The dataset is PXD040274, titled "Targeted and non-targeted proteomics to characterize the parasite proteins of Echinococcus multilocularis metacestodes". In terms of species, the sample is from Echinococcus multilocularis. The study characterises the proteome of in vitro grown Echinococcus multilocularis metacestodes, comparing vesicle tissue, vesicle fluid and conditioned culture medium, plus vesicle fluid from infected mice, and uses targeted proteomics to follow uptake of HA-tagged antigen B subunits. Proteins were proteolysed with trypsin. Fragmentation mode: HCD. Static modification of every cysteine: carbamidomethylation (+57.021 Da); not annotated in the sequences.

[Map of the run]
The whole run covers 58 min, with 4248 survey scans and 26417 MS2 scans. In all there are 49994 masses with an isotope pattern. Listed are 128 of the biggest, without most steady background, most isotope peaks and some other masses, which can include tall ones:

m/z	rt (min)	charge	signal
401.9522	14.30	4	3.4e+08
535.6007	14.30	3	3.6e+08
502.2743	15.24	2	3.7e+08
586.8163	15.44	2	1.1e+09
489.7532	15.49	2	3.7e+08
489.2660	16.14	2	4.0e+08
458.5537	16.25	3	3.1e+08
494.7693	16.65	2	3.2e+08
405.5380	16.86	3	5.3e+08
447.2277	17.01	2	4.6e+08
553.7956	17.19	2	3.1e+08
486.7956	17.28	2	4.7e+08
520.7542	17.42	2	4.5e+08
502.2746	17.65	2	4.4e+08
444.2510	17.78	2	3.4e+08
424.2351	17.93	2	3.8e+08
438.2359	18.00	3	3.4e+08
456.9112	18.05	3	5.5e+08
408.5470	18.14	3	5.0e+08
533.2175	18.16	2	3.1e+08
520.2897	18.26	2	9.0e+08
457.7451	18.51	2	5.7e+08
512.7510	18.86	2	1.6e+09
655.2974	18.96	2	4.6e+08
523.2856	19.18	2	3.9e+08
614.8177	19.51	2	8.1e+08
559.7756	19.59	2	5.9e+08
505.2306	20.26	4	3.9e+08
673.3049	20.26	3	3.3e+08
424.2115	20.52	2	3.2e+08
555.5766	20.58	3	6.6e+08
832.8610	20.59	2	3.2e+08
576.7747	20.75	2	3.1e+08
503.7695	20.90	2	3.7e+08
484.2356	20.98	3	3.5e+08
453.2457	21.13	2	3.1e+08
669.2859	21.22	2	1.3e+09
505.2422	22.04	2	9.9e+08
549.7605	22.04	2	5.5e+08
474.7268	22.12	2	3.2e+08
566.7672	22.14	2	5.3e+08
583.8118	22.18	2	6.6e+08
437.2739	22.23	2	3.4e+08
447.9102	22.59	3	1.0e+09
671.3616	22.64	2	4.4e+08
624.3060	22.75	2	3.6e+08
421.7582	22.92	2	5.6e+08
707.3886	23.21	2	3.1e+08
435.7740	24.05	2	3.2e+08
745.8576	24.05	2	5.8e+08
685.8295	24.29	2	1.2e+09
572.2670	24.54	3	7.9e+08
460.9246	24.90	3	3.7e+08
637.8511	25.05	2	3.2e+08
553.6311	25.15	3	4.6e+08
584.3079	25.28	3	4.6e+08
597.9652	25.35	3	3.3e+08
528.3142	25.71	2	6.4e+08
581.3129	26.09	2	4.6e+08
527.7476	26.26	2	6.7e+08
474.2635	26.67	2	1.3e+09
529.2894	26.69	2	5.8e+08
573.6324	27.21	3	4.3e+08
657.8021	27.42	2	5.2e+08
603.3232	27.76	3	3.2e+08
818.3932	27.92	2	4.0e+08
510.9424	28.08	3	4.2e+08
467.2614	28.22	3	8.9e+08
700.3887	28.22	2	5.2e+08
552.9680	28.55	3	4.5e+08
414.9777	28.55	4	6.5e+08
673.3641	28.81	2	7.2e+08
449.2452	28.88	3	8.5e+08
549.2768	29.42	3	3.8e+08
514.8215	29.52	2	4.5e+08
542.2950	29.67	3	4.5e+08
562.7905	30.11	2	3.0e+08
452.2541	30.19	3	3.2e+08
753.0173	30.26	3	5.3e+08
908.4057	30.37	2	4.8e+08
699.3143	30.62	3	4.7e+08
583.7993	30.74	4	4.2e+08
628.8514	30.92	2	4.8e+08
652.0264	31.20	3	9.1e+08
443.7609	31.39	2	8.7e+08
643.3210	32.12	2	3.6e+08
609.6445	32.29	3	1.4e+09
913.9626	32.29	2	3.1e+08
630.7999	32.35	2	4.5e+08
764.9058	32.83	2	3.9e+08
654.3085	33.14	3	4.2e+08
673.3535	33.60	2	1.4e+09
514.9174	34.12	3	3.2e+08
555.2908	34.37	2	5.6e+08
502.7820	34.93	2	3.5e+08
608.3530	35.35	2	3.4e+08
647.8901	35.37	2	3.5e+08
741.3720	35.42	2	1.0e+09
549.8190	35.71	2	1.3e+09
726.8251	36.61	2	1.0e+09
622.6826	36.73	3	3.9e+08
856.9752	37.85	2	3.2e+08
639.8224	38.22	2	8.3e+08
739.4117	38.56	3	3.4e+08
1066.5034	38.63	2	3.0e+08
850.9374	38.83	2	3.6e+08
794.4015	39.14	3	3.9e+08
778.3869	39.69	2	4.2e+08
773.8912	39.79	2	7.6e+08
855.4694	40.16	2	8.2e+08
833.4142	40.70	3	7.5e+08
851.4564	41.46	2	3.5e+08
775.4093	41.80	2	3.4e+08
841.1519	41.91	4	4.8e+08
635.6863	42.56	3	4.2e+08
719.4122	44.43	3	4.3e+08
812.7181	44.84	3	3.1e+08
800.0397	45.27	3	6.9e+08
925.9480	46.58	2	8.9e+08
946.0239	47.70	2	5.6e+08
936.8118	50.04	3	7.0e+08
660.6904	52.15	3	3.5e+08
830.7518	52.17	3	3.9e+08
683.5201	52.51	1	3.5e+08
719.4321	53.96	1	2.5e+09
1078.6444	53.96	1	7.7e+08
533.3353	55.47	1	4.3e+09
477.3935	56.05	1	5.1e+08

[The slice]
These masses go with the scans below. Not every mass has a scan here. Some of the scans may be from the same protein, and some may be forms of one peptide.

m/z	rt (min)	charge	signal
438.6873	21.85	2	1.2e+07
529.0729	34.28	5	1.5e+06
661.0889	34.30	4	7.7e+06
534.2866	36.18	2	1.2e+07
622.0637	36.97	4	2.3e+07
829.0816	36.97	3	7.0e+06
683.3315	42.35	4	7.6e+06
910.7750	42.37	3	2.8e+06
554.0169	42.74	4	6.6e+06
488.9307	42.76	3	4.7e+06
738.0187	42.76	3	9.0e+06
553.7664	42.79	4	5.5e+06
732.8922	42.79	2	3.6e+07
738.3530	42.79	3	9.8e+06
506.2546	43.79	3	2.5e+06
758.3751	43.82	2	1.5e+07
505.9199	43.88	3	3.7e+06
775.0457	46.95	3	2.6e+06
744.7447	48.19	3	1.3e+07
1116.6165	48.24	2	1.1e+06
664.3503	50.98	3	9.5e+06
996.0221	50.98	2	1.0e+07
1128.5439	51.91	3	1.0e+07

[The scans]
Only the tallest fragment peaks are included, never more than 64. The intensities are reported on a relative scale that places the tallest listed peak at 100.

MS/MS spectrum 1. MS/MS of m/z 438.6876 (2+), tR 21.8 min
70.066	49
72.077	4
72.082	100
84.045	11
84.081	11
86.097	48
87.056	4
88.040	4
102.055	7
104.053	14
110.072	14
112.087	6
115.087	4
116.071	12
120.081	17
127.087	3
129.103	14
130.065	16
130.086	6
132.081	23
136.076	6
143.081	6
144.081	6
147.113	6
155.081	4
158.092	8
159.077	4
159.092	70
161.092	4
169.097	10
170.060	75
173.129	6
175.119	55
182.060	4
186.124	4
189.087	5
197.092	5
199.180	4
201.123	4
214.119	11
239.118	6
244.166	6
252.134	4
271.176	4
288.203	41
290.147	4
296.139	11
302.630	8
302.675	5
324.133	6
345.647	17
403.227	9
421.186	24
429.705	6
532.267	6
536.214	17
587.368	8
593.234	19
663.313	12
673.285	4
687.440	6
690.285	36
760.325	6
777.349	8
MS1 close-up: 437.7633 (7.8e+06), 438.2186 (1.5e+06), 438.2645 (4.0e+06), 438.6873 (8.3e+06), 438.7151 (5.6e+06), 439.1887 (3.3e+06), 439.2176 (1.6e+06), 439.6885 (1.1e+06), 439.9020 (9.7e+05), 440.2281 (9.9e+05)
Marked peaks:
m/z 175.119: y_1 +R
m/z 290.147: y_2 +D
m/z 421.186: y_3 +M
m/z 536.214: y_4 +D
m/z 593.234: y_5 +G
m/z 690.285: y_6 +P
m/z 345.647: y_6(2+)
m/z 158.092: y_1-NH3
m/z 70.066: P immonium
m/z 88.040: D immonium
m/z 104.053: M immonium
m/z 112.087: R-NH3 immonium
m/z 159.092: W immonium
ID: WPGDMDR
Probability: 99%
Protein: Alpha-1,4 glucan phosphorylase (EmuJ_000501500, A0A068XZS0)

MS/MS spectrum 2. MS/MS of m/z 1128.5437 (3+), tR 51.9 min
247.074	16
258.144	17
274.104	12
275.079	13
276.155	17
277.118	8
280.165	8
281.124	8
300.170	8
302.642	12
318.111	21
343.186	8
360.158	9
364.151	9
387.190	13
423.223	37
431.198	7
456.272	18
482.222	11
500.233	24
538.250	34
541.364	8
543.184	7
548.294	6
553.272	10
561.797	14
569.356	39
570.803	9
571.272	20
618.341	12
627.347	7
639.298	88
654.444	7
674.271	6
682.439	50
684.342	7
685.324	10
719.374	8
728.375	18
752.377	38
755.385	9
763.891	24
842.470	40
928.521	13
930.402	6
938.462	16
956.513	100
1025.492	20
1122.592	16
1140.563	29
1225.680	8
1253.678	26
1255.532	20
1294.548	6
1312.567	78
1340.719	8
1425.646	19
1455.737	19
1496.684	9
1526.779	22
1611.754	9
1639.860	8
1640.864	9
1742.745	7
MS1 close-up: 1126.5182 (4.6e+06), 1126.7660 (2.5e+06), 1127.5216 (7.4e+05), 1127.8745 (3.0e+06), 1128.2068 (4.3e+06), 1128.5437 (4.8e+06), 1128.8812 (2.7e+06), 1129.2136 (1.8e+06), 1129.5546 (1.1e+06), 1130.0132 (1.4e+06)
Marked peaks:
m/z 276.155: y_2 +EK
m/z 423.223: y_3 +F
m/z 538.250: y_4 +D
m/z 639.298: y_5 +T
m/z 752.377: y_6 +I
m/z 938.462: y_7 +W
m/z 1025.492: y_8 +S
m/z 1312.567: y_11 +GDD
m/z 1425.646: y_12 +L
m/z 1496.684: y_13 +A
m/z 1742.745: y_15 +MD
m/z 343.186: b_2 +RW
m/z 456.272: b_3 +L
m/z 569.356: b_4 +L
m/z 682.439: b_5 +L
m/z 842.470: b_6 +C
m/z 956.513: b_7 +N
m/z 570.803: b_9(2+) +PS
m/z 1253.678: b_10 +L
m/z 627.347: b_10(2+)
m/z 1340.719: b_11 +S
m/z 1455.737: b_12 +D
m/z 728.375: b_12(2+)
m/z 1526.779: b_13 +A
m/z 763.891: b_13(2+)
m/z 1639.860: b_14 +I
m/z 258.144: y_2-H2O
m/z 1294.548: y_11-H2O
m/z 1122.592: b_9-H2O
m/z 561.797: b_9-H2O(2+)
m/z 618.341: b_10-H2O(2+)
m/z 719.374: b_12-H2O(2+)
m/z 755.385: b_13-NH3(2+)
m/z 541.364: a_4
m/z 654.444: a_5
m/z 928.521: a_7
m/z 1225.680: a_10
m/z 247.074: int. MD
m/z 274.104: int. SDA
m/z 275.079: int. CN
m/z 277.118: int. FE
m/z 300.170: int. WL
m/z 318.111: int. MDA
m/z 360.158: int. IMD
m/z 364.151: int. TDF
m/z 387.190: int. LSDA
m/z 431.198: int. DAIM
m/z 500.233: int. PSLSD
m/z 571.272: int. PSLSDA
m/z 1640.864: b_14+i
ID: RWLLLCNPSLSDAIMDALGDDSWITDFEK with an M+2 precursor
Probability: 99%
Protein: Alpha-1,4 glucan phosphorylase (EmuJ_000501500, A0A068XZS0)

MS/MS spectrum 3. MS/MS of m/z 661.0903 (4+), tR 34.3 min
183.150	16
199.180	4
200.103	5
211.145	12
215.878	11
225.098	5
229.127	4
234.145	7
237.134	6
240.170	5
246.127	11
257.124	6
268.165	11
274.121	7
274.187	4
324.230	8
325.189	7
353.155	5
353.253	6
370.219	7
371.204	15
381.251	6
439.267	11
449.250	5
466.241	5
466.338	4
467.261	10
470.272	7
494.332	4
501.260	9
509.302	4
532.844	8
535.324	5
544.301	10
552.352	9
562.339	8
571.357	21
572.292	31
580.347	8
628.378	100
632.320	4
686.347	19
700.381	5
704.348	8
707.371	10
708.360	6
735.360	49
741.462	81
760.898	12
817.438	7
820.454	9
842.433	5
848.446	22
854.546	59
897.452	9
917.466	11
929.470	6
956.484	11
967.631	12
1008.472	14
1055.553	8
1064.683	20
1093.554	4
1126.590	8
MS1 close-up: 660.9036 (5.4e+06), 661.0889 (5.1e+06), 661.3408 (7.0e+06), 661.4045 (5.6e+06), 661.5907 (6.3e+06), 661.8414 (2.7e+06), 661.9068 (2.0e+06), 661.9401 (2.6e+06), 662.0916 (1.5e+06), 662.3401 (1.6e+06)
Marked peaks:
m/z 234.145: y_2 +SK
m/z 371.204: y_3 +H
m/z 470.272: y_4 +V
m/z 686.347: y_6 +SE
m/z 842.433: y_8 +GV
m/z 956.484: y_9 +N
m/z 1055.553: y_10 +V
m/z 1126.590: y_11 +A
m/z 632.320: y_12(2+) +H
m/z 704.348: y_14(2+) +GS
m/z 760.898: y_15(2+) +I
m/z 817.438: y_16(2+) +I
m/z 897.452: y_17(2+) +C
m/z 370.219: b_3 +RVN
m/z 501.260: b_4 +M
m/z 572.292: b_5 +A
m/z 735.360: b_6 +Y
m/z 848.446: b_7 +L
m/z 1008.472: b_8 +C
m/z 544.301: a_5
m/z 820.454: a_7
m/z 353.155: int. GSHA
ID: RVNMAYLCIIGSHAVNGVSEVHSK
Probability: 99%
Protein: Alpha-1,4 glucan phosphorylase (EmuJ_000501500, A0A068XZS0)
Probable second peptide in the scan: AGAGPILLGPTVVR, charge 2, m/z 660.90; its peaks: b_3 200.103, b_4 257.124, y_2 274.187, b_6 467.261, y_5 571.357, b_7 580.347, y_6 628.378, y_7 741.462, y_8 854.546, y_9 967.631, y_10 1064.683

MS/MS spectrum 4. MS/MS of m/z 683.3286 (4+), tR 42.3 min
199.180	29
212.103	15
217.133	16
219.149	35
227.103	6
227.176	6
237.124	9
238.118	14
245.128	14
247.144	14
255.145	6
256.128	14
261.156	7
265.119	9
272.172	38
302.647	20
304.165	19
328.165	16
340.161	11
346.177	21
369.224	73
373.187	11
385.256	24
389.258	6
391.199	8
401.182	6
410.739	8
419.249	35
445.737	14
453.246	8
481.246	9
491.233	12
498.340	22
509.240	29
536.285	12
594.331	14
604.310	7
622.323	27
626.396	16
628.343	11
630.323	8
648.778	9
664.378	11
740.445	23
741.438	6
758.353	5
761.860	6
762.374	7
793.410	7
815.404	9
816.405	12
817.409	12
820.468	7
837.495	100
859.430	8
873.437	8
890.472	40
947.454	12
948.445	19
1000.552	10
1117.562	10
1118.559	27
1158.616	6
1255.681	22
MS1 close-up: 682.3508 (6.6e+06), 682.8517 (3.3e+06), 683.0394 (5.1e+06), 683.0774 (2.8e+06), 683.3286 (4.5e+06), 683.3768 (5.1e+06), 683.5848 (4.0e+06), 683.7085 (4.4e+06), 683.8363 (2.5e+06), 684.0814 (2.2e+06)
Marked peaks:
m/z 261.156: y_2 +NK
m/z 536.285: y_4 +FQ
m/z 664.378: y_5 +K
m/z 793.410: y_6 +E
m/z 890.472: y_7 +P
m/z 445.737: y_7(2+)
m/z 604.310: y_9(2+) +MW
m/z 227.176: b_2 +IL
m/z 761.860: b_12(2+)
m/z 873.437: y_7-NH3
m/z 199.180: a_2
ID: ILKDDVFHDFYEMWPEKFQNK with an M+1 precursor
Probability: 90%
Protein: Alpha-1,4 glucan phosphorylase (EmuJ_000501500, A0A068XZS0)

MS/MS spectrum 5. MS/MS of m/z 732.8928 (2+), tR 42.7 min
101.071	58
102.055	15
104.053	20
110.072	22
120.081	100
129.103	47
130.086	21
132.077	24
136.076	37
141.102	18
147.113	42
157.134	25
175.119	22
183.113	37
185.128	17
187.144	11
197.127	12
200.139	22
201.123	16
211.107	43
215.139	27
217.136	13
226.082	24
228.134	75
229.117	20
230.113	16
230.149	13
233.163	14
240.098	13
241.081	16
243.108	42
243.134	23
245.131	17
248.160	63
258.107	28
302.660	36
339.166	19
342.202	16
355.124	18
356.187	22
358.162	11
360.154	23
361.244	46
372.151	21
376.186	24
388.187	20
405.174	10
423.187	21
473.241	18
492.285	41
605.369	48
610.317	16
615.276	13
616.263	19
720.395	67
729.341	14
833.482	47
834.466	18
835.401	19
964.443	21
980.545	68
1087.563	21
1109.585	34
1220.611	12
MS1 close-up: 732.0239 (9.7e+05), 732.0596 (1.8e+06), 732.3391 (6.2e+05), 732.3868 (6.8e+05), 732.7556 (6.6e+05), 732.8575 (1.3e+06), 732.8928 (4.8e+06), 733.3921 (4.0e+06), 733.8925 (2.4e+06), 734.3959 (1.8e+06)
Marked peaks:
m/z 147.113: y_1 +K
m/z 248.160: y_2 +T
m/z 361.244: y_3 +L
m/z 492.285: y_4 +M
m/z 605.369: y_5 +L
m/z 720.395: y_6 +D
m/z 833.482: y_7 +L
m/z 980.545: y_8 +F
m/z 1109.585: y_9 +E
m/z 228.134: b_2 +IN
m/z 129.103: y_1-H2O
m/z 130.086: y_1-NH3
m/z 230.149: y_2-H2O
m/z 1220.611: y_10-NH3
m/z 610.317: y_10-H2O(2+)
m/z 211.107: b_2-NH3
m/z 339.166: b_3-NH3
m/z 615.276: b_5-NH3
m/z 200.139: a_2
m/z 187.144: int. LT-CO
m/z 197.127: int. LT-H2O
m/z 201.123: int. LD-CO
m/z 215.139: int. LT
m/z 217.136: int. LM-CO
m/z 229.117: int. LD
m/z 230.113: int. QE-CO
m/z 240.098: int. QE-H2O
m/z 243.108: int. NQ
m/z 245.131: int. LM
m/z 258.107: int. QE
m/z 342.202: int. LDL
m/z 372.151: int. NQE
m/z 376.186: int. FLD
m/z 405.174: int. QEF
m/z 473.241: int. LDLM
m/z 101.071: Q immonium
m/z 102.055: E immonium
m/z 104.053: M immonium
m/z 120.081: F immonium
ID: INQEFLDLMLTK
Probability: 99%
Protein: Alpha-1,4 glucan phosphorylase (EmuJ_000501500, A0A068XZS0)

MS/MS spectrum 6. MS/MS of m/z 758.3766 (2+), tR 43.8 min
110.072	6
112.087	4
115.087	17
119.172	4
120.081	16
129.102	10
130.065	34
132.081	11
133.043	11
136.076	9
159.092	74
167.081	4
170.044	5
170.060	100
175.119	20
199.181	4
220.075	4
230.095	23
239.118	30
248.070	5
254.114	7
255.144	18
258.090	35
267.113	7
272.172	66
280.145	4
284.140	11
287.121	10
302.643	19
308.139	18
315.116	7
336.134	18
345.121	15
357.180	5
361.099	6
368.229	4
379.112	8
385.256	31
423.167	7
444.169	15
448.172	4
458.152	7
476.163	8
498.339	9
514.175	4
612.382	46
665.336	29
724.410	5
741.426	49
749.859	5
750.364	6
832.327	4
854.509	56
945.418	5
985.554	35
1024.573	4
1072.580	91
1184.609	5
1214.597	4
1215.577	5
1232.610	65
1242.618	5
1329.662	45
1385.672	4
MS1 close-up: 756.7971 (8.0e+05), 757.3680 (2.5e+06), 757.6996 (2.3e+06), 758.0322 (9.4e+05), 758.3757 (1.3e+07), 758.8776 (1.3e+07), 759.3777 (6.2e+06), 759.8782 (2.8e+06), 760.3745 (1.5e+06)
Marked peaks:
m/z 175.119: y_1 +R
m/z 272.172: y_2 +P
m/z 385.256: y_3 +L
m/z 498.339: y_4 +I
m/z 612.382: y_5 +N
m/z 741.426: y_6 +E
m/z 854.509: y_7 +L
m/z 985.554: y_8 +M
m/z 1072.580: y_9 +S
m/z 1232.610: y_10 +C
m/z 1329.662: y_11 +P
m/z 665.336: y_11(2+)
m/z 284.140: b_2 +WP
m/z 444.169: b_3 +C
m/z 255.144: y_2-NH3
m/z 368.229: y_3-NH3
m/z 1214.597: y_10-H2O
m/z 1215.577: y_10-NH3
m/z 749.859: prec-NH3(2+)
m/z 220.075: int. CS-CO
m/z 230.095: int. PC-CO
m/z 248.070: int. CS
m/z 258.090: int. PC
m/z 345.121: int. PCS
m/z 357.180: int. LEN
m/z 361.099: int. CSM-H2O
m/z 379.112: int. CSM
m/z 476.163: int. PCSM
m/z 112.087: R-NH3 immonium
m/z 133.043: C(cam) immonium
m/z 159.092: W immonium
m/z 750.364: prec-NH3(2+)+i
ID: WPCSMLENILPR
Probability: 99%
Protein: Alpha-1,4 glucan phosphorylase (EmuJ_000501500, A0A068XZS0)

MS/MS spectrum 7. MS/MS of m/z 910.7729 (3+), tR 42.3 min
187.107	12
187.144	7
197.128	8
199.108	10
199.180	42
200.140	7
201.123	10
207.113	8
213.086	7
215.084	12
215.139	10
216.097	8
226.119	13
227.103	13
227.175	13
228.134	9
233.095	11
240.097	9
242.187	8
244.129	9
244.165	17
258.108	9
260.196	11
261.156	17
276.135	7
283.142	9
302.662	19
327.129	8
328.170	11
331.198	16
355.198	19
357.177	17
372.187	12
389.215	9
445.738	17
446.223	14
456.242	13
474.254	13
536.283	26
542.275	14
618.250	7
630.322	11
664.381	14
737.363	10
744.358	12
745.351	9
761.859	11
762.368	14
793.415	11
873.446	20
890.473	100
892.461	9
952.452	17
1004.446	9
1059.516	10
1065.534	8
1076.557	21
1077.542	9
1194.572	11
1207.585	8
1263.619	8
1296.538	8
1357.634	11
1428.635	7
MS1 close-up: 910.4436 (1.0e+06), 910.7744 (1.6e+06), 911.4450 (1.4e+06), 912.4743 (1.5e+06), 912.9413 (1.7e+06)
Marked peaks:
m/z 261.156: y_2 +NK
m/z 389.215: y_3 +Q
m/z 536.283: y_4 +F
m/z 664.381: y_5 +K
m/z 793.415: y_6 +E
m/z 890.473: y_7 +P
m/z 445.738: y_7(2+)
m/z 1076.557: y_8 +W
m/z 1207.585: y_9 +M
m/z 227.175: b_2 +IL
m/z 542.275: b_9(2+)
m/z 761.859: b_12(2+) +FYE
m/z 244.129: y_2-NH3
m/z 372.187: y_3-NH3
m/z 873.446: y_7-NH3
m/z 1059.516: y_8-NH3
m/z 1065.534: b_9-H2O
m/z 199.180: a_2
m/z 199.108: int. PE-CO
m/z 227.103: int. PE
m/z 242.187: int. LK
m/z 276.135: int. FQ
m/z 355.198: int. PEK
m/z 630.322: int. PEKFQ
ID: ILKDDVFHDFYEMWPEKFQNK with an M+1 precursor
Probability: 99%
Protein: Alpha-1,4 glucan phosphorylase (EmuJ_000501500, A0A068XZS0)

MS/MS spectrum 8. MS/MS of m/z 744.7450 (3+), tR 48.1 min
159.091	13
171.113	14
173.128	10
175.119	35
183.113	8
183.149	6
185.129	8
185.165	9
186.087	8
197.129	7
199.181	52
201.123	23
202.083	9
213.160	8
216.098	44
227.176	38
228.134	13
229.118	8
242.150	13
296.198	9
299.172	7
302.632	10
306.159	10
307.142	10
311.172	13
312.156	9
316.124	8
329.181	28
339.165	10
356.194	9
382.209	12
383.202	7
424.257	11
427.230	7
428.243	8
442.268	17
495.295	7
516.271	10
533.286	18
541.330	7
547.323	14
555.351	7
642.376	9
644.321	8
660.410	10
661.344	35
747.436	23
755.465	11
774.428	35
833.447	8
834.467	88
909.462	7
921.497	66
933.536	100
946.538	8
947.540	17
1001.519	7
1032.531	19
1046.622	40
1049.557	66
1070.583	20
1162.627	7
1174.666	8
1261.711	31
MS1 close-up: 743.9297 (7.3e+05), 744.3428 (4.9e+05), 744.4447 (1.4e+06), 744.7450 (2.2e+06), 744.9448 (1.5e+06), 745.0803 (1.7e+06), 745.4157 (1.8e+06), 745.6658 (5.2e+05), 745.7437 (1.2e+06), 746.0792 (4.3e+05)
Marked peaks:
m/z 175.119: y_1 +R
m/z 306.159: y_2 +M
m/z 533.286: y_4 +NL
m/z 661.344: y_5 +Q
m/z 774.428: y_6 +L
m/z 921.497: y_7 +F
m/z 1049.557: y_8 +Q
m/z 642.376: b_6
m/z 755.465: b_7 +L
m/z 1070.583: b_10 +SNN
m/z 644.321: y_5-NH3
m/z 1032.531: y_8-NH3
m/z 316.124: int. SNN
m/z 356.194: int. NIQ
ID: LKDLTALSNNIQFLQNLMR
Probability: 99%
Protein: Alpha-1,4 glucan phosphorylase (EmuJ_000501500, A0A068XZS0)
Probable second peptide in the scan: LISQIVSSITASLR, charge 2, m/z 744.44; its peaks: b_2 227.176, b_4 442.268, y_5 547.323, b_5 555.351, y_7 747.436, y_8 834.467, y_9 933.536, y_10 1046.622, y_12 1261.711

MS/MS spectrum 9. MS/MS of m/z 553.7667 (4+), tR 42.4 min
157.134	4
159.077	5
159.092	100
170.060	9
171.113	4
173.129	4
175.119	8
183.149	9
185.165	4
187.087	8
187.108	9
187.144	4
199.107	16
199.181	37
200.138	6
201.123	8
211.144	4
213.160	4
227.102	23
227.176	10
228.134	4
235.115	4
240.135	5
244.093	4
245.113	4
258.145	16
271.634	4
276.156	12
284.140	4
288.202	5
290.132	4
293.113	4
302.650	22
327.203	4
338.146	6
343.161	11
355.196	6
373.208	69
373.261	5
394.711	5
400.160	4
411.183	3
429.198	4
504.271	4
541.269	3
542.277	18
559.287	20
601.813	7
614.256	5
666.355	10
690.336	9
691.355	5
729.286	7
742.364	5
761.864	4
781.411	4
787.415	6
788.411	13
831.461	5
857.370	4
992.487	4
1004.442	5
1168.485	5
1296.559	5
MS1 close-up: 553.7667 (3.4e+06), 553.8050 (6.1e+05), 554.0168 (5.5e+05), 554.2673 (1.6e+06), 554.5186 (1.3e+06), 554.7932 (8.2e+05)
Marked peaks:
m/z 276.156: y_2 +EK
m/z 373.208: y_3 +P
m/z 187.108: y_3(2+)
m/z 559.287: y_4 +W
m/z 227.176: b_2 +IL
m/z 831.461: b_7
m/z 542.277: b_9(2+) +HD
m/z 761.864: b_12(2+) +FYE
m/z 258.145: y_2-H2O
m/z 355.196: y_3-H2O
m/z 271.634: y_4-NH3(2+)
m/z 614.256: y_9-NH3(2+)
m/z 199.181: a_2
m/z 199.107: int. PE-CO
m/z 227.102: int. PE
m/z 284.140: int. WP
m/z 293.113: int. YE
m/z 400.160: int. FHD
m/z 159.092: W immonium
ID: ILKDDVFHDFYEMWPEK
Probability: 90%
Protein: Alpha-1,4 glucan phosphorylase (EmuJ_000501500, A0A068XZS0)

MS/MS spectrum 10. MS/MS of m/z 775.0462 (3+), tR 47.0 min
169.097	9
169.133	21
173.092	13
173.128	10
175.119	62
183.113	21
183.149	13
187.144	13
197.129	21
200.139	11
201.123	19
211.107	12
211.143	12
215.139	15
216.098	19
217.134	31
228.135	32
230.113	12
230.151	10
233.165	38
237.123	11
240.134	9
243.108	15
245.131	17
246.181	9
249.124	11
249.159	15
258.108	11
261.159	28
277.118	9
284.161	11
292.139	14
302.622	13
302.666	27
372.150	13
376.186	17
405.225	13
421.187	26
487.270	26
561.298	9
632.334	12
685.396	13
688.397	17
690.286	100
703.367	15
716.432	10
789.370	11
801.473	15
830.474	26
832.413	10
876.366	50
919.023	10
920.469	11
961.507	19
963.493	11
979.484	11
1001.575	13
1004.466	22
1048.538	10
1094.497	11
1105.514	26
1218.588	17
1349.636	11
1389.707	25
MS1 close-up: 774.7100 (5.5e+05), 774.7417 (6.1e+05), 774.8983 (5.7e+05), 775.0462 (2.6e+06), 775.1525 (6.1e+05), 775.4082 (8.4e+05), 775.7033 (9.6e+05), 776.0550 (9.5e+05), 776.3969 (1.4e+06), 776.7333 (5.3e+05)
Marked peaks:
m/z 175.119: y_1 +R
m/z 421.187: y_3 +MD
m/z 690.286: y_6 +PGD
m/z 876.366: y_7 +W
m/z 1004.466: y_8 +K
m/z 1105.514: y_9 +T
m/z 1218.588: y_10 +L
m/z 1349.636: y_11 +M
m/z 789.370: y_13(2+) +DL
m/z 228.135: b_2 +IN
m/z 211.107: b_2-NH3
m/z 200.139: a_2
m/z 372.150: int. NQE
m/z 376.186: int. FLD
ID: INQEFLDLMLTKWPGDMDR with an M+1 precursor
Probability: 98%
Protein: Alpha-1,4 glucan phosphorylase (EmuJ_000501500, A0A068XZS0)

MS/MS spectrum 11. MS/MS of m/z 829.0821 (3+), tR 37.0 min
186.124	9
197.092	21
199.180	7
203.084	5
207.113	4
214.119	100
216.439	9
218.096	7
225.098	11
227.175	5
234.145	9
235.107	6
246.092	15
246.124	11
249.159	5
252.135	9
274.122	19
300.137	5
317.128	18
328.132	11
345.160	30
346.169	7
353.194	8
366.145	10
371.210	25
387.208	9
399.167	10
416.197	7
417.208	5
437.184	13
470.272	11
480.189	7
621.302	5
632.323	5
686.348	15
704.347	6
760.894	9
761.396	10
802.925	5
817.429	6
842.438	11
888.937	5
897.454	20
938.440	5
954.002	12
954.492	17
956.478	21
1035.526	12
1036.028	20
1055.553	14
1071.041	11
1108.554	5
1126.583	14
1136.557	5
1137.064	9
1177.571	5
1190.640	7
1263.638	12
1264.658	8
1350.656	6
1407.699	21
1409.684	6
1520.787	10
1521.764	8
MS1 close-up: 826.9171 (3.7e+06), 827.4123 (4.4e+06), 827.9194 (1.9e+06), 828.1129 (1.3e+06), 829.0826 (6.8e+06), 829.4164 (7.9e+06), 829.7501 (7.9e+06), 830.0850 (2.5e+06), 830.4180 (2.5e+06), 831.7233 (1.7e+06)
Against scan 3, the neutral mass is about 156.11 Da lighter. Recurring here: that scan's y_9, y_10, y_11, y_12(2+), y_14(2+), y_15(2+), y_16(2+) and y_17(2+). Shifted by that mass: that scan's b_4 to 345.160 (b_3 here).
Marked peaks:
m/z 234.145: y_2 +SK
m/z 371.210: y_3 +H
m/z 470.272: y_4 +V
m/z 686.348: y_6 +SE
m/z 842.438: y_8 +GV
m/z 956.478: y_9 +N
m/z 1055.553: y_10 +V
m/z 1126.583: y_11 +A
m/z 1263.638: y_12 +H
m/z 632.323: y_12(2+)
m/z 1350.656: y_13 +S
m/z 1407.699: y_14 +G
m/z 704.347: y_14(2+)
m/z 1520.787: y_15 +I
m/z 760.894: y_15(2+)
m/z 817.429: y_16(2+) +I
m/z 897.454: y_17(2+) +C
m/z 954.002: y_18(2+) +L
m/z 1035.526: y_19(2+) +Y
m/z 1071.041: y_20(2+) +A
m/z 1136.557: y_21(2+) +M
m/z 214.119: b_2 +VN
m/z 345.160: b_3 +M
m/z 416.197: b_4 +A
m/z 353.194: y_3-H2O
m/z 888.937: y_17-NH3(2+)
m/z 197.092: b_2-NH3
m/z 328.132: b_3-NH3
m/z 399.167: b_4-NH3
m/z 186.124: a_2
m/z 199.180: int. II-CO
m/z 203.084: int. MA
m/z 207.113: int. AY-CO
m/z 218.096: int. NM-CO
m/z 225.098: int. SH
m/z 227.175: int. II
m/z 235.107: int. AY
m/z 246.092: int. NM
m/z 274.122: int. LC
m/z 317.128: int. NMA
m/z 387.208: int. LCI
m/z 437.184: int. YLC
m/z 480.189: int. NMAY
m/z 761.396: y_15(2+)+i
m/z 1036.028: y_19(2+)+i
m/z 1137.064: y_21(2+)+i
ID: VNMAYLCIIGSHAVNGVSEVHSK
Probability: 99%
Protein: Alpha-1,4 glucan phosphorylase (EmuJ_000501500, A0A068XZS0)

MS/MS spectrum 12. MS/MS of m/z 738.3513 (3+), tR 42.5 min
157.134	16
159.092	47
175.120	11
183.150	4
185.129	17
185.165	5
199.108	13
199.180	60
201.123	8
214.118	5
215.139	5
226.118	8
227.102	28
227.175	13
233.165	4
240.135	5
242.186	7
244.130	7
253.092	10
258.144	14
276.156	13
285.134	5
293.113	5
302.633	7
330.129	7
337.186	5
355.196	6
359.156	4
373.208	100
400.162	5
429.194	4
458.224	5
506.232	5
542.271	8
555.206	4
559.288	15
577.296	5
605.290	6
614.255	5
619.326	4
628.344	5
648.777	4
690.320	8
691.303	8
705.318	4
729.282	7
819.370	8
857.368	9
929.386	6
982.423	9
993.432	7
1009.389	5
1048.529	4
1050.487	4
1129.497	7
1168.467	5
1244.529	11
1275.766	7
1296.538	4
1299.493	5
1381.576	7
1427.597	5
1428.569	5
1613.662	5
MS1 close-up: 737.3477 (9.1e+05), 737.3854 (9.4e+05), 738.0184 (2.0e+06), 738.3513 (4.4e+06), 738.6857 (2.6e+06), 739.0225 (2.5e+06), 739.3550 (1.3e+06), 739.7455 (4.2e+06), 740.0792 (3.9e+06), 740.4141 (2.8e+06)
Marked peaks:
m/z 276.156: y_2 +EK
m/z 373.208: y_3 +P
m/z 559.288: y_4 +W
m/z 690.320: y_5 +M
m/z 819.370: y_6 +E
m/z 982.423: y_7 +Y
m/z 1129.497: y_8 +F
m/z 1244.529: y_9 +D
m/z 1381.576: y_10 +H
m/z 691.303: y_10(2+)
m/z 929.386: y_14(2+)
m/z 993.432: y_15(2+) +K
m/z 227.175: b_2 +IL
m/z 542.271: b_9(2+)
m/z 258.144: y_2-H2O
m/z 355.196: y_3-H2O
m/z 614.255: y_9-NH3(2+)
m/z 199.180: a_2
m/z 199.108: int. PE-CO
m/z 227.102: int. PE
m/z 242.186: int. LK
m/z 244.130: int. KD
m/z 253.092: int. HD
m/z 285.134: int. FH
m/z 293.113: int. YE
m/z 330.129: int. DDV
m/z 359.156: int. KDD
m/z 400.162: int. FHD
m/z 458.224: int. KDDV
m/z 555.206: int. DFYE
m/z 159.092: W immonium
ID: ILKDDVFHDFYEMWPEK with an M+1 precursor
Probability: 99%
Protein: Alpha-1,4 glucan phosphorylase (EmuJ_000501500, A0A068XZS0)

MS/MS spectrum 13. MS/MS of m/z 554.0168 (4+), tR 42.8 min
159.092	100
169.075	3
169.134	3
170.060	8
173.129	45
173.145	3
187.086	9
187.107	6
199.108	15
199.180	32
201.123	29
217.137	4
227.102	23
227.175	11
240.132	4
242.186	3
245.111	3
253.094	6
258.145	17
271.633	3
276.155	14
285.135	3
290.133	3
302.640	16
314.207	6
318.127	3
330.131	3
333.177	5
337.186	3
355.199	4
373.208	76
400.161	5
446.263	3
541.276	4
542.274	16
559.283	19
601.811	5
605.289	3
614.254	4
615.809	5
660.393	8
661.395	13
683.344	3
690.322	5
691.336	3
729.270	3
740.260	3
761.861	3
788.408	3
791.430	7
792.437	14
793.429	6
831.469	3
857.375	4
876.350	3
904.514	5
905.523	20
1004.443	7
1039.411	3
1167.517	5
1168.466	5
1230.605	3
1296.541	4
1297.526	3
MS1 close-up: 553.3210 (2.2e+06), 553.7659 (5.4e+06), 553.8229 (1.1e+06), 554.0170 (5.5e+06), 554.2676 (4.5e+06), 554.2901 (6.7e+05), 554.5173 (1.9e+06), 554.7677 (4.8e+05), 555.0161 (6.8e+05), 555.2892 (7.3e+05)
Marked peaks:
m/z 276.155: y_2 +EK
m/z 373.208: y_3 +P
m/z 187.107: y_3(2+)
m/z 559.283: y_4 +W
m/z 690.322: y_5 +M
m/z 227.175: b_2 +IL
m/z 831.469: b_7
m/z 542.274: b_9(2+) +HD
m/z 1230.605: b_10 +F
m/z 615.809: b_10(2+)
m/z 761.861: b_12(2+) +YE
m/z 258.145: y_2-H2O
m/z 355.199: y_3-H2O
m/z 541.276: y_4-H2O
m/z 271.633: y_4-NH3(2+)
m/z 614.254: y_9-NH3(2+)
m/z 169.134: b_3-H2O(2+)
m/z 199.180: a_2
m/z 199.108: int. PE-CO
m/z 227.102: int. PE
m/z 242.186: int. LK
m/z 253.094: int. HD
m/z 285.135: int. FH
m/z 290.133: int. MW-CO
m/z 318.127: int. MW
m/z 330.131: int. DDV
m/z 400.161: int. FHD
m/z 159.092: W immonium
ID: ILKDDVFHDFYEMWPEK with an M+1 precursor
Probability: 99%
Protein: Alpha-1,4 glucan phosphorylase (EmuJ_000501500, A0A068XZS0)

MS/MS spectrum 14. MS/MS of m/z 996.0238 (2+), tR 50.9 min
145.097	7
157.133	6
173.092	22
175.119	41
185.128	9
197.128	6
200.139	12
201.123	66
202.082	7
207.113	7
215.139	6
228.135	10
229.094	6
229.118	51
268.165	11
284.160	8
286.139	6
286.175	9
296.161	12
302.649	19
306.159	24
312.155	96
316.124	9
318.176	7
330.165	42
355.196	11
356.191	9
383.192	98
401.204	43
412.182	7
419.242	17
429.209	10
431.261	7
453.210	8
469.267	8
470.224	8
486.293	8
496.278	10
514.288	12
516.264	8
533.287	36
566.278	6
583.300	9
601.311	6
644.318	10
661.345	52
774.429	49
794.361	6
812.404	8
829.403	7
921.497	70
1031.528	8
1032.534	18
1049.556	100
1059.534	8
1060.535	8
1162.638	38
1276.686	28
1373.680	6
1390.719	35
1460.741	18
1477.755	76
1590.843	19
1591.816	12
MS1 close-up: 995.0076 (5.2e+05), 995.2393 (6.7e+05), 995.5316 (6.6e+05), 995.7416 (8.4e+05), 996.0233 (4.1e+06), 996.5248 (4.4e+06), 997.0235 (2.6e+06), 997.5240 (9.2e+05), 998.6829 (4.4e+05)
Relative to scan 8, the neutral mass is about 241.18 Da lighter. Recurring here: that scan's y_1, y_2, y_4, y_5, y_6, y_7 and y_8. Moved by the same mass: that scan's b_6 to 401.204 (b_4 here), b_7 to 514.288 (b_5 here), b_10 to 829.403 (b_8 here).
Marked peaks:
m/z 175.119: y_1 +R
m/z 306.159: y_2 +M
m/z 419.242: y_3 +L
m/z 533.287: y_4 +N
m/z 661.345: y_5 +Q
m/z 774.429: y_6 +L
m/z 921.497: y_7 +F
m/z 1049.556: y_8 +Q
m/z 1162.638: y_9 +I
m/z 1276.686: y_10 +N
m/z 1390.719: y_11 +N
m/z 1477.755: y_12 +S
m/z 1590.843: y_13 +L
m/z 229.118: b_2 +DL
m/z 330.165: b_3 +T
m/z 401.204: b_4 +A
m/z 514.288: b_5 +L
m/z 829.403: b_8 +SNN
m/z 516.264: y_4-NH3
m/z 644.318: y_5-NH3
m/z 1032.534: y_8-NH3
m/z 1460.741: y_12-NH3
m/z 312.155: b_3-H2O
m/z 383.192: b_4-H2O
m/z 496.278: b_5-H2O
m/z 201.123: a_2
m/z 486.293: a_5
m/z 145.097: int. TA-CO
m/z 157.133: int. AL-CO
m/z 173.092: int. TA
m/z 185.128: int. AL
m/z 197.128: int. LT-H2O
m/z 200.139: int. NI-CO
m/z 202.082: int. SN
m/z 215.139: int. LT
m/z 228.135: int. NI
m/z 229.094: int. NN
m/z 268.165: int. LTA-H2O
m/z 286.175: int. LTA
m/z 316.124: int. SNN
m/z 356.191: int. NIQ
m/z 429.209: int. LSNN
ID: DLTALSNNIQFLQNLMR
Probability: 99%
Protein: Alpha-1,4 glucan phosphorylase (EmuJ_000501500, A0A068XZS0)

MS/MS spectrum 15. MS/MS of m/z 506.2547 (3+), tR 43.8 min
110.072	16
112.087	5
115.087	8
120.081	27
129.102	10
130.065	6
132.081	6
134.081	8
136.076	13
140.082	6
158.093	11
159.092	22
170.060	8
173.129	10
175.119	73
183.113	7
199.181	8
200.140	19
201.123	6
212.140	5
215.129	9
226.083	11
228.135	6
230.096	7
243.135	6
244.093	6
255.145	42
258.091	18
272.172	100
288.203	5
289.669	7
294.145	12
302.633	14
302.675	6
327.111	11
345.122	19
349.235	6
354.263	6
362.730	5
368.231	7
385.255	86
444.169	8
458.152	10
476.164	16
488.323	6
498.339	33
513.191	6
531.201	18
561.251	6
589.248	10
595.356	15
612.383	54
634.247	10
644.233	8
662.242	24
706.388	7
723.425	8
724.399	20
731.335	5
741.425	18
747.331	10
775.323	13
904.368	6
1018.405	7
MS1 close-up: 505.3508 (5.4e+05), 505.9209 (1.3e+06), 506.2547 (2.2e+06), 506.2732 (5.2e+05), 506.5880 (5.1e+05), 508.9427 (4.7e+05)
Marked peaks:
m/z 175.119: y_1 +R
m/z 272.172: y_2 +P
m/z 385.255: y_3 +L
m/z 498.339: y_4 +I
m/z 612.383: y_5 +N
m/z 741.425: y_6 +E
m/z 444.169: b_3 +WPC
m/z 531.201: b_4 +S
m/z 662.242: b_5 +M
m/z 775.323: b_6 +L
m/z 904.368: b_7 +E
m/z 1018.405: b_8 +N
m/z 158.093: y_1-NH3
m/z 255.145: y_2-NH3
m/z 368.231: y_3-NH3
m/z 595.356: y_5-NH3
m/z 724.399: y_6-NH3
m/z 513.191: b_4-H2O
m/z 644.233: b_5-H2O
m/z 634.247: a_5
m/z 747.331: a_6
m/z 200.140: int. NI-CO
m/z 226.083: int. EN-H2O
m/z 228.135: int. NI
m/z 230.096: int. PC-CO
m/z 243.135: int. LE
m/z 244.093: int. EN
m/z 258.091: int. PC
m/z 327.111: int. PCS-H2O
m/z 345.122: int. PCS
m/z 476.164: int. PCSM
m/z 589.248: int. PCSML
m/z 112.087: R-NH3 immonium
m/z 159.092: W immonium
ID: WPCSMLENILPR with an M+1 precursor
Probability: 90%
Alternative assignments: PWCSMLENILPR with an M+1 precursor, probability 5%
Protein: Alpha-1,4 glucan phosphorylase (EmuJ_000501500, A0A068XZS0)

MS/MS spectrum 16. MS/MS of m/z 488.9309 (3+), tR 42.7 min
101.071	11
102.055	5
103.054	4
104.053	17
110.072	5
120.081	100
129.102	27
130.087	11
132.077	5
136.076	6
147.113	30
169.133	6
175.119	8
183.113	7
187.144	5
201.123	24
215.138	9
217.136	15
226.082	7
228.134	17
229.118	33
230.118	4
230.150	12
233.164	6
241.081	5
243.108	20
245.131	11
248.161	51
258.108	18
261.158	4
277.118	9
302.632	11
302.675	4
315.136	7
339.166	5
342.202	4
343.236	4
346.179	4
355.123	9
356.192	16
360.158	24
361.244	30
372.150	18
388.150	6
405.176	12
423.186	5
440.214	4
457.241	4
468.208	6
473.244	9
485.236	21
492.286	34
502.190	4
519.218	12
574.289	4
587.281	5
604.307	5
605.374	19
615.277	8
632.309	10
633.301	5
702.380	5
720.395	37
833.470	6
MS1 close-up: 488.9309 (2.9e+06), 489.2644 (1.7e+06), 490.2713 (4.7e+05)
The same neutral mass as scan 5, at another charge and at about the same time. The peaks in common include that scan's b_2, y_1, y_2, y_3, y_4, y_5, y_6 and y_7.
Marked peaks:
m/z 147.113: y_1 +K
m/z 248.161: y_2 +T
m/z 361.244: y_3 +L
m/z 492.286: y_4 +M
m/z 605.374: y_5 +L
m/z 720.395: y_6 +D
m/z 833.470: y_7 +L
m/z 228.134: b_2 +IN
m/z 356.192: b_3 +Q
m/z 485.236: b_4 +E
m/z 632.309: b_5 +F
m/z 129.102: y_1-H2O
m/z 130.087: y_1-NH3
m/z 230.150: y_2-H2O
m/z 343.236: y_3-H2O
m/z 702.380: y_6-H2O
m/z 339.166: b_3-NH3
m/z 468.208: b_4-NH3
m/z 615.277: b_5-NH3
m/z 457.241: a_4
m/z 604.307: a_5
m/z 187.144: int. LT-CO
m/z 201.123: int. LD-CO
m/z 215.138: int. LT
m/z 217.136: int. LM-CO
m/z 229.118: int. LD
m/z 233.164: int. FL-CO
m/z 243.108: int. NQ
m/z 245.131: int. LM
m/z 258.108: int. QE
m/z 261.158: int. FL
m/z 277.118: int. EF
m/z 342.202: int. LDL
m/z 346.179: int. MLT
m/z 360.158: int. DLM
m/z 372.150: int. NQE
m/z 405.176: int. QEF
m/z 473.244: int. LDLM
m/z 519.218: int. NQEF
m/z 101.071: Q immonium
m/z 102.055: E immonium
m/z 104.053: M immonium
m/z 120.081: F immonium
ID: INQEFLDLMLTK
Probability: 99%
Protein: Alpha-1,4 glucan phosphorylase (EmuJ_000501500, A0A068XZS0)

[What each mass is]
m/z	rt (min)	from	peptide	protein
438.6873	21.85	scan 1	WPGDMDR	Alpha-1,4 glucan phosphorylase (A0A068XZS0)
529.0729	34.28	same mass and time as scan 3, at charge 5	RVNMAYLCIIGSHAVNGVSEVHSK	Alpha-1,4 glucan phosphorylase (A0A068XZS0)
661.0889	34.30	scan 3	RVNMAYLCIIGSHAVNGVSEVHSK	Alpha-1,4 glucan phosphorylase (A0A068XZS0)
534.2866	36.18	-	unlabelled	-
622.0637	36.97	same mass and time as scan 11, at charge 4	VNMAYLCIIGSHAVNGVSEVHSK	Alpha-1,4 glucan phosphorylase (A0A068XZS0)
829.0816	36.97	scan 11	VNMAYLCIIGSHAVNGVSEVHSK	Alpha-1,4 glucan phosphorylase (A0A068XZS0)
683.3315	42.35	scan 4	ILKDDVFHDFYEMWPEKFQNK with an M+1 precursor	Alpha-1,4 glucan phosphorylase (A0A068XZS0)
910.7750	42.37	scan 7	ILKDDVFHDFYEMWPEKFQNK with an M+1 precursor	Alpha-1,4 glucan phosphorylase (A0A068XZS0)
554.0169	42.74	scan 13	ILKDDVFHDFYEMWPEK with an M+1 precursor	Alpha-1,4 glucan phosphorylase (A0A068XZS0)
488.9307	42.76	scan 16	INQEFLDLMLTK	Alpha-1,4 glucan phosphorylase (A0A068XZS0)
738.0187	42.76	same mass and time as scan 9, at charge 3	ILKDDVFHDFYEMWPEK	Alpha-1,4 glucan phosphorylase (A0A068XZS0)
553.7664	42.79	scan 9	ILKDDVFHDFYEMWPEK	Alpha-1,4 glucan phosphorylase (A0A068XZS0)
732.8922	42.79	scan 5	INQEFLDLMLTK	Alpha-1,4 glucan phosphorylase (A0A068XZS0)
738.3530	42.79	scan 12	ILKDDVFHDFYEMWPEK with an M+1 precursor	Alpha-1,4 glucan phosphorylase (A0A068XZS0)
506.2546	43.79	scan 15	WPCSMLENILPR with an M+1 precursor	Alpha-1,4 glucan phosphorylase (A0A068XZS0)
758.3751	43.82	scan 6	WPCSMLENILPR	Alpha-1,4 glucan phosphorylase (A0A068XZS0)
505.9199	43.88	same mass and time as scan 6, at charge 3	WPCSMLENILPR	Alpha-1,4 glucan phosphorylase (A0A068XZS0)
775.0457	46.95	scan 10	INQEFLDLMLTKWPGDMDR with an M+1 precursor	Alpha-1,4 glucan phosphorylase (A0A068XZS0)
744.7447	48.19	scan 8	LKDLTALSNNIQFLQNLMR	Alpha-1,4 glucan phosphorylase (A0A068XZS0)
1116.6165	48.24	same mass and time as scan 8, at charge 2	LKDLTALSNNIQFLQNLMR	Alpha-1,4 glucan phosphorylase (A0A068XZS0)
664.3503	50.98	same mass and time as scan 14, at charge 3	DLTALSNNIQFLQNLMR	Alpha-1,4 glucan phosphorylase (A0A068XZS0)
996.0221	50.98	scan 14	DLTALSNNIQFLQNLMR	Alpha-1,4 glucan phosphorylase (A0A068XZS0)
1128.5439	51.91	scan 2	RWLLLCNPSLSDAIMDALGDDSWITDFEK with an M+2 precursor	Alpha-1,4 glucan phosphorylase (A0A068XZS0)

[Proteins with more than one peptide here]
- Scans 1, 2, 3, 4, 5, 6, 7, 8, 9, 10, 11, 12, 13, 14, 15 and 16: 11 peptides of Alpha-1,4 glucan phosphorylase (EmuJ_000501500, A0A068XZS0). These scans cover residues 384-395, 403-421, 435-479 and 487-534 of its 848 residues.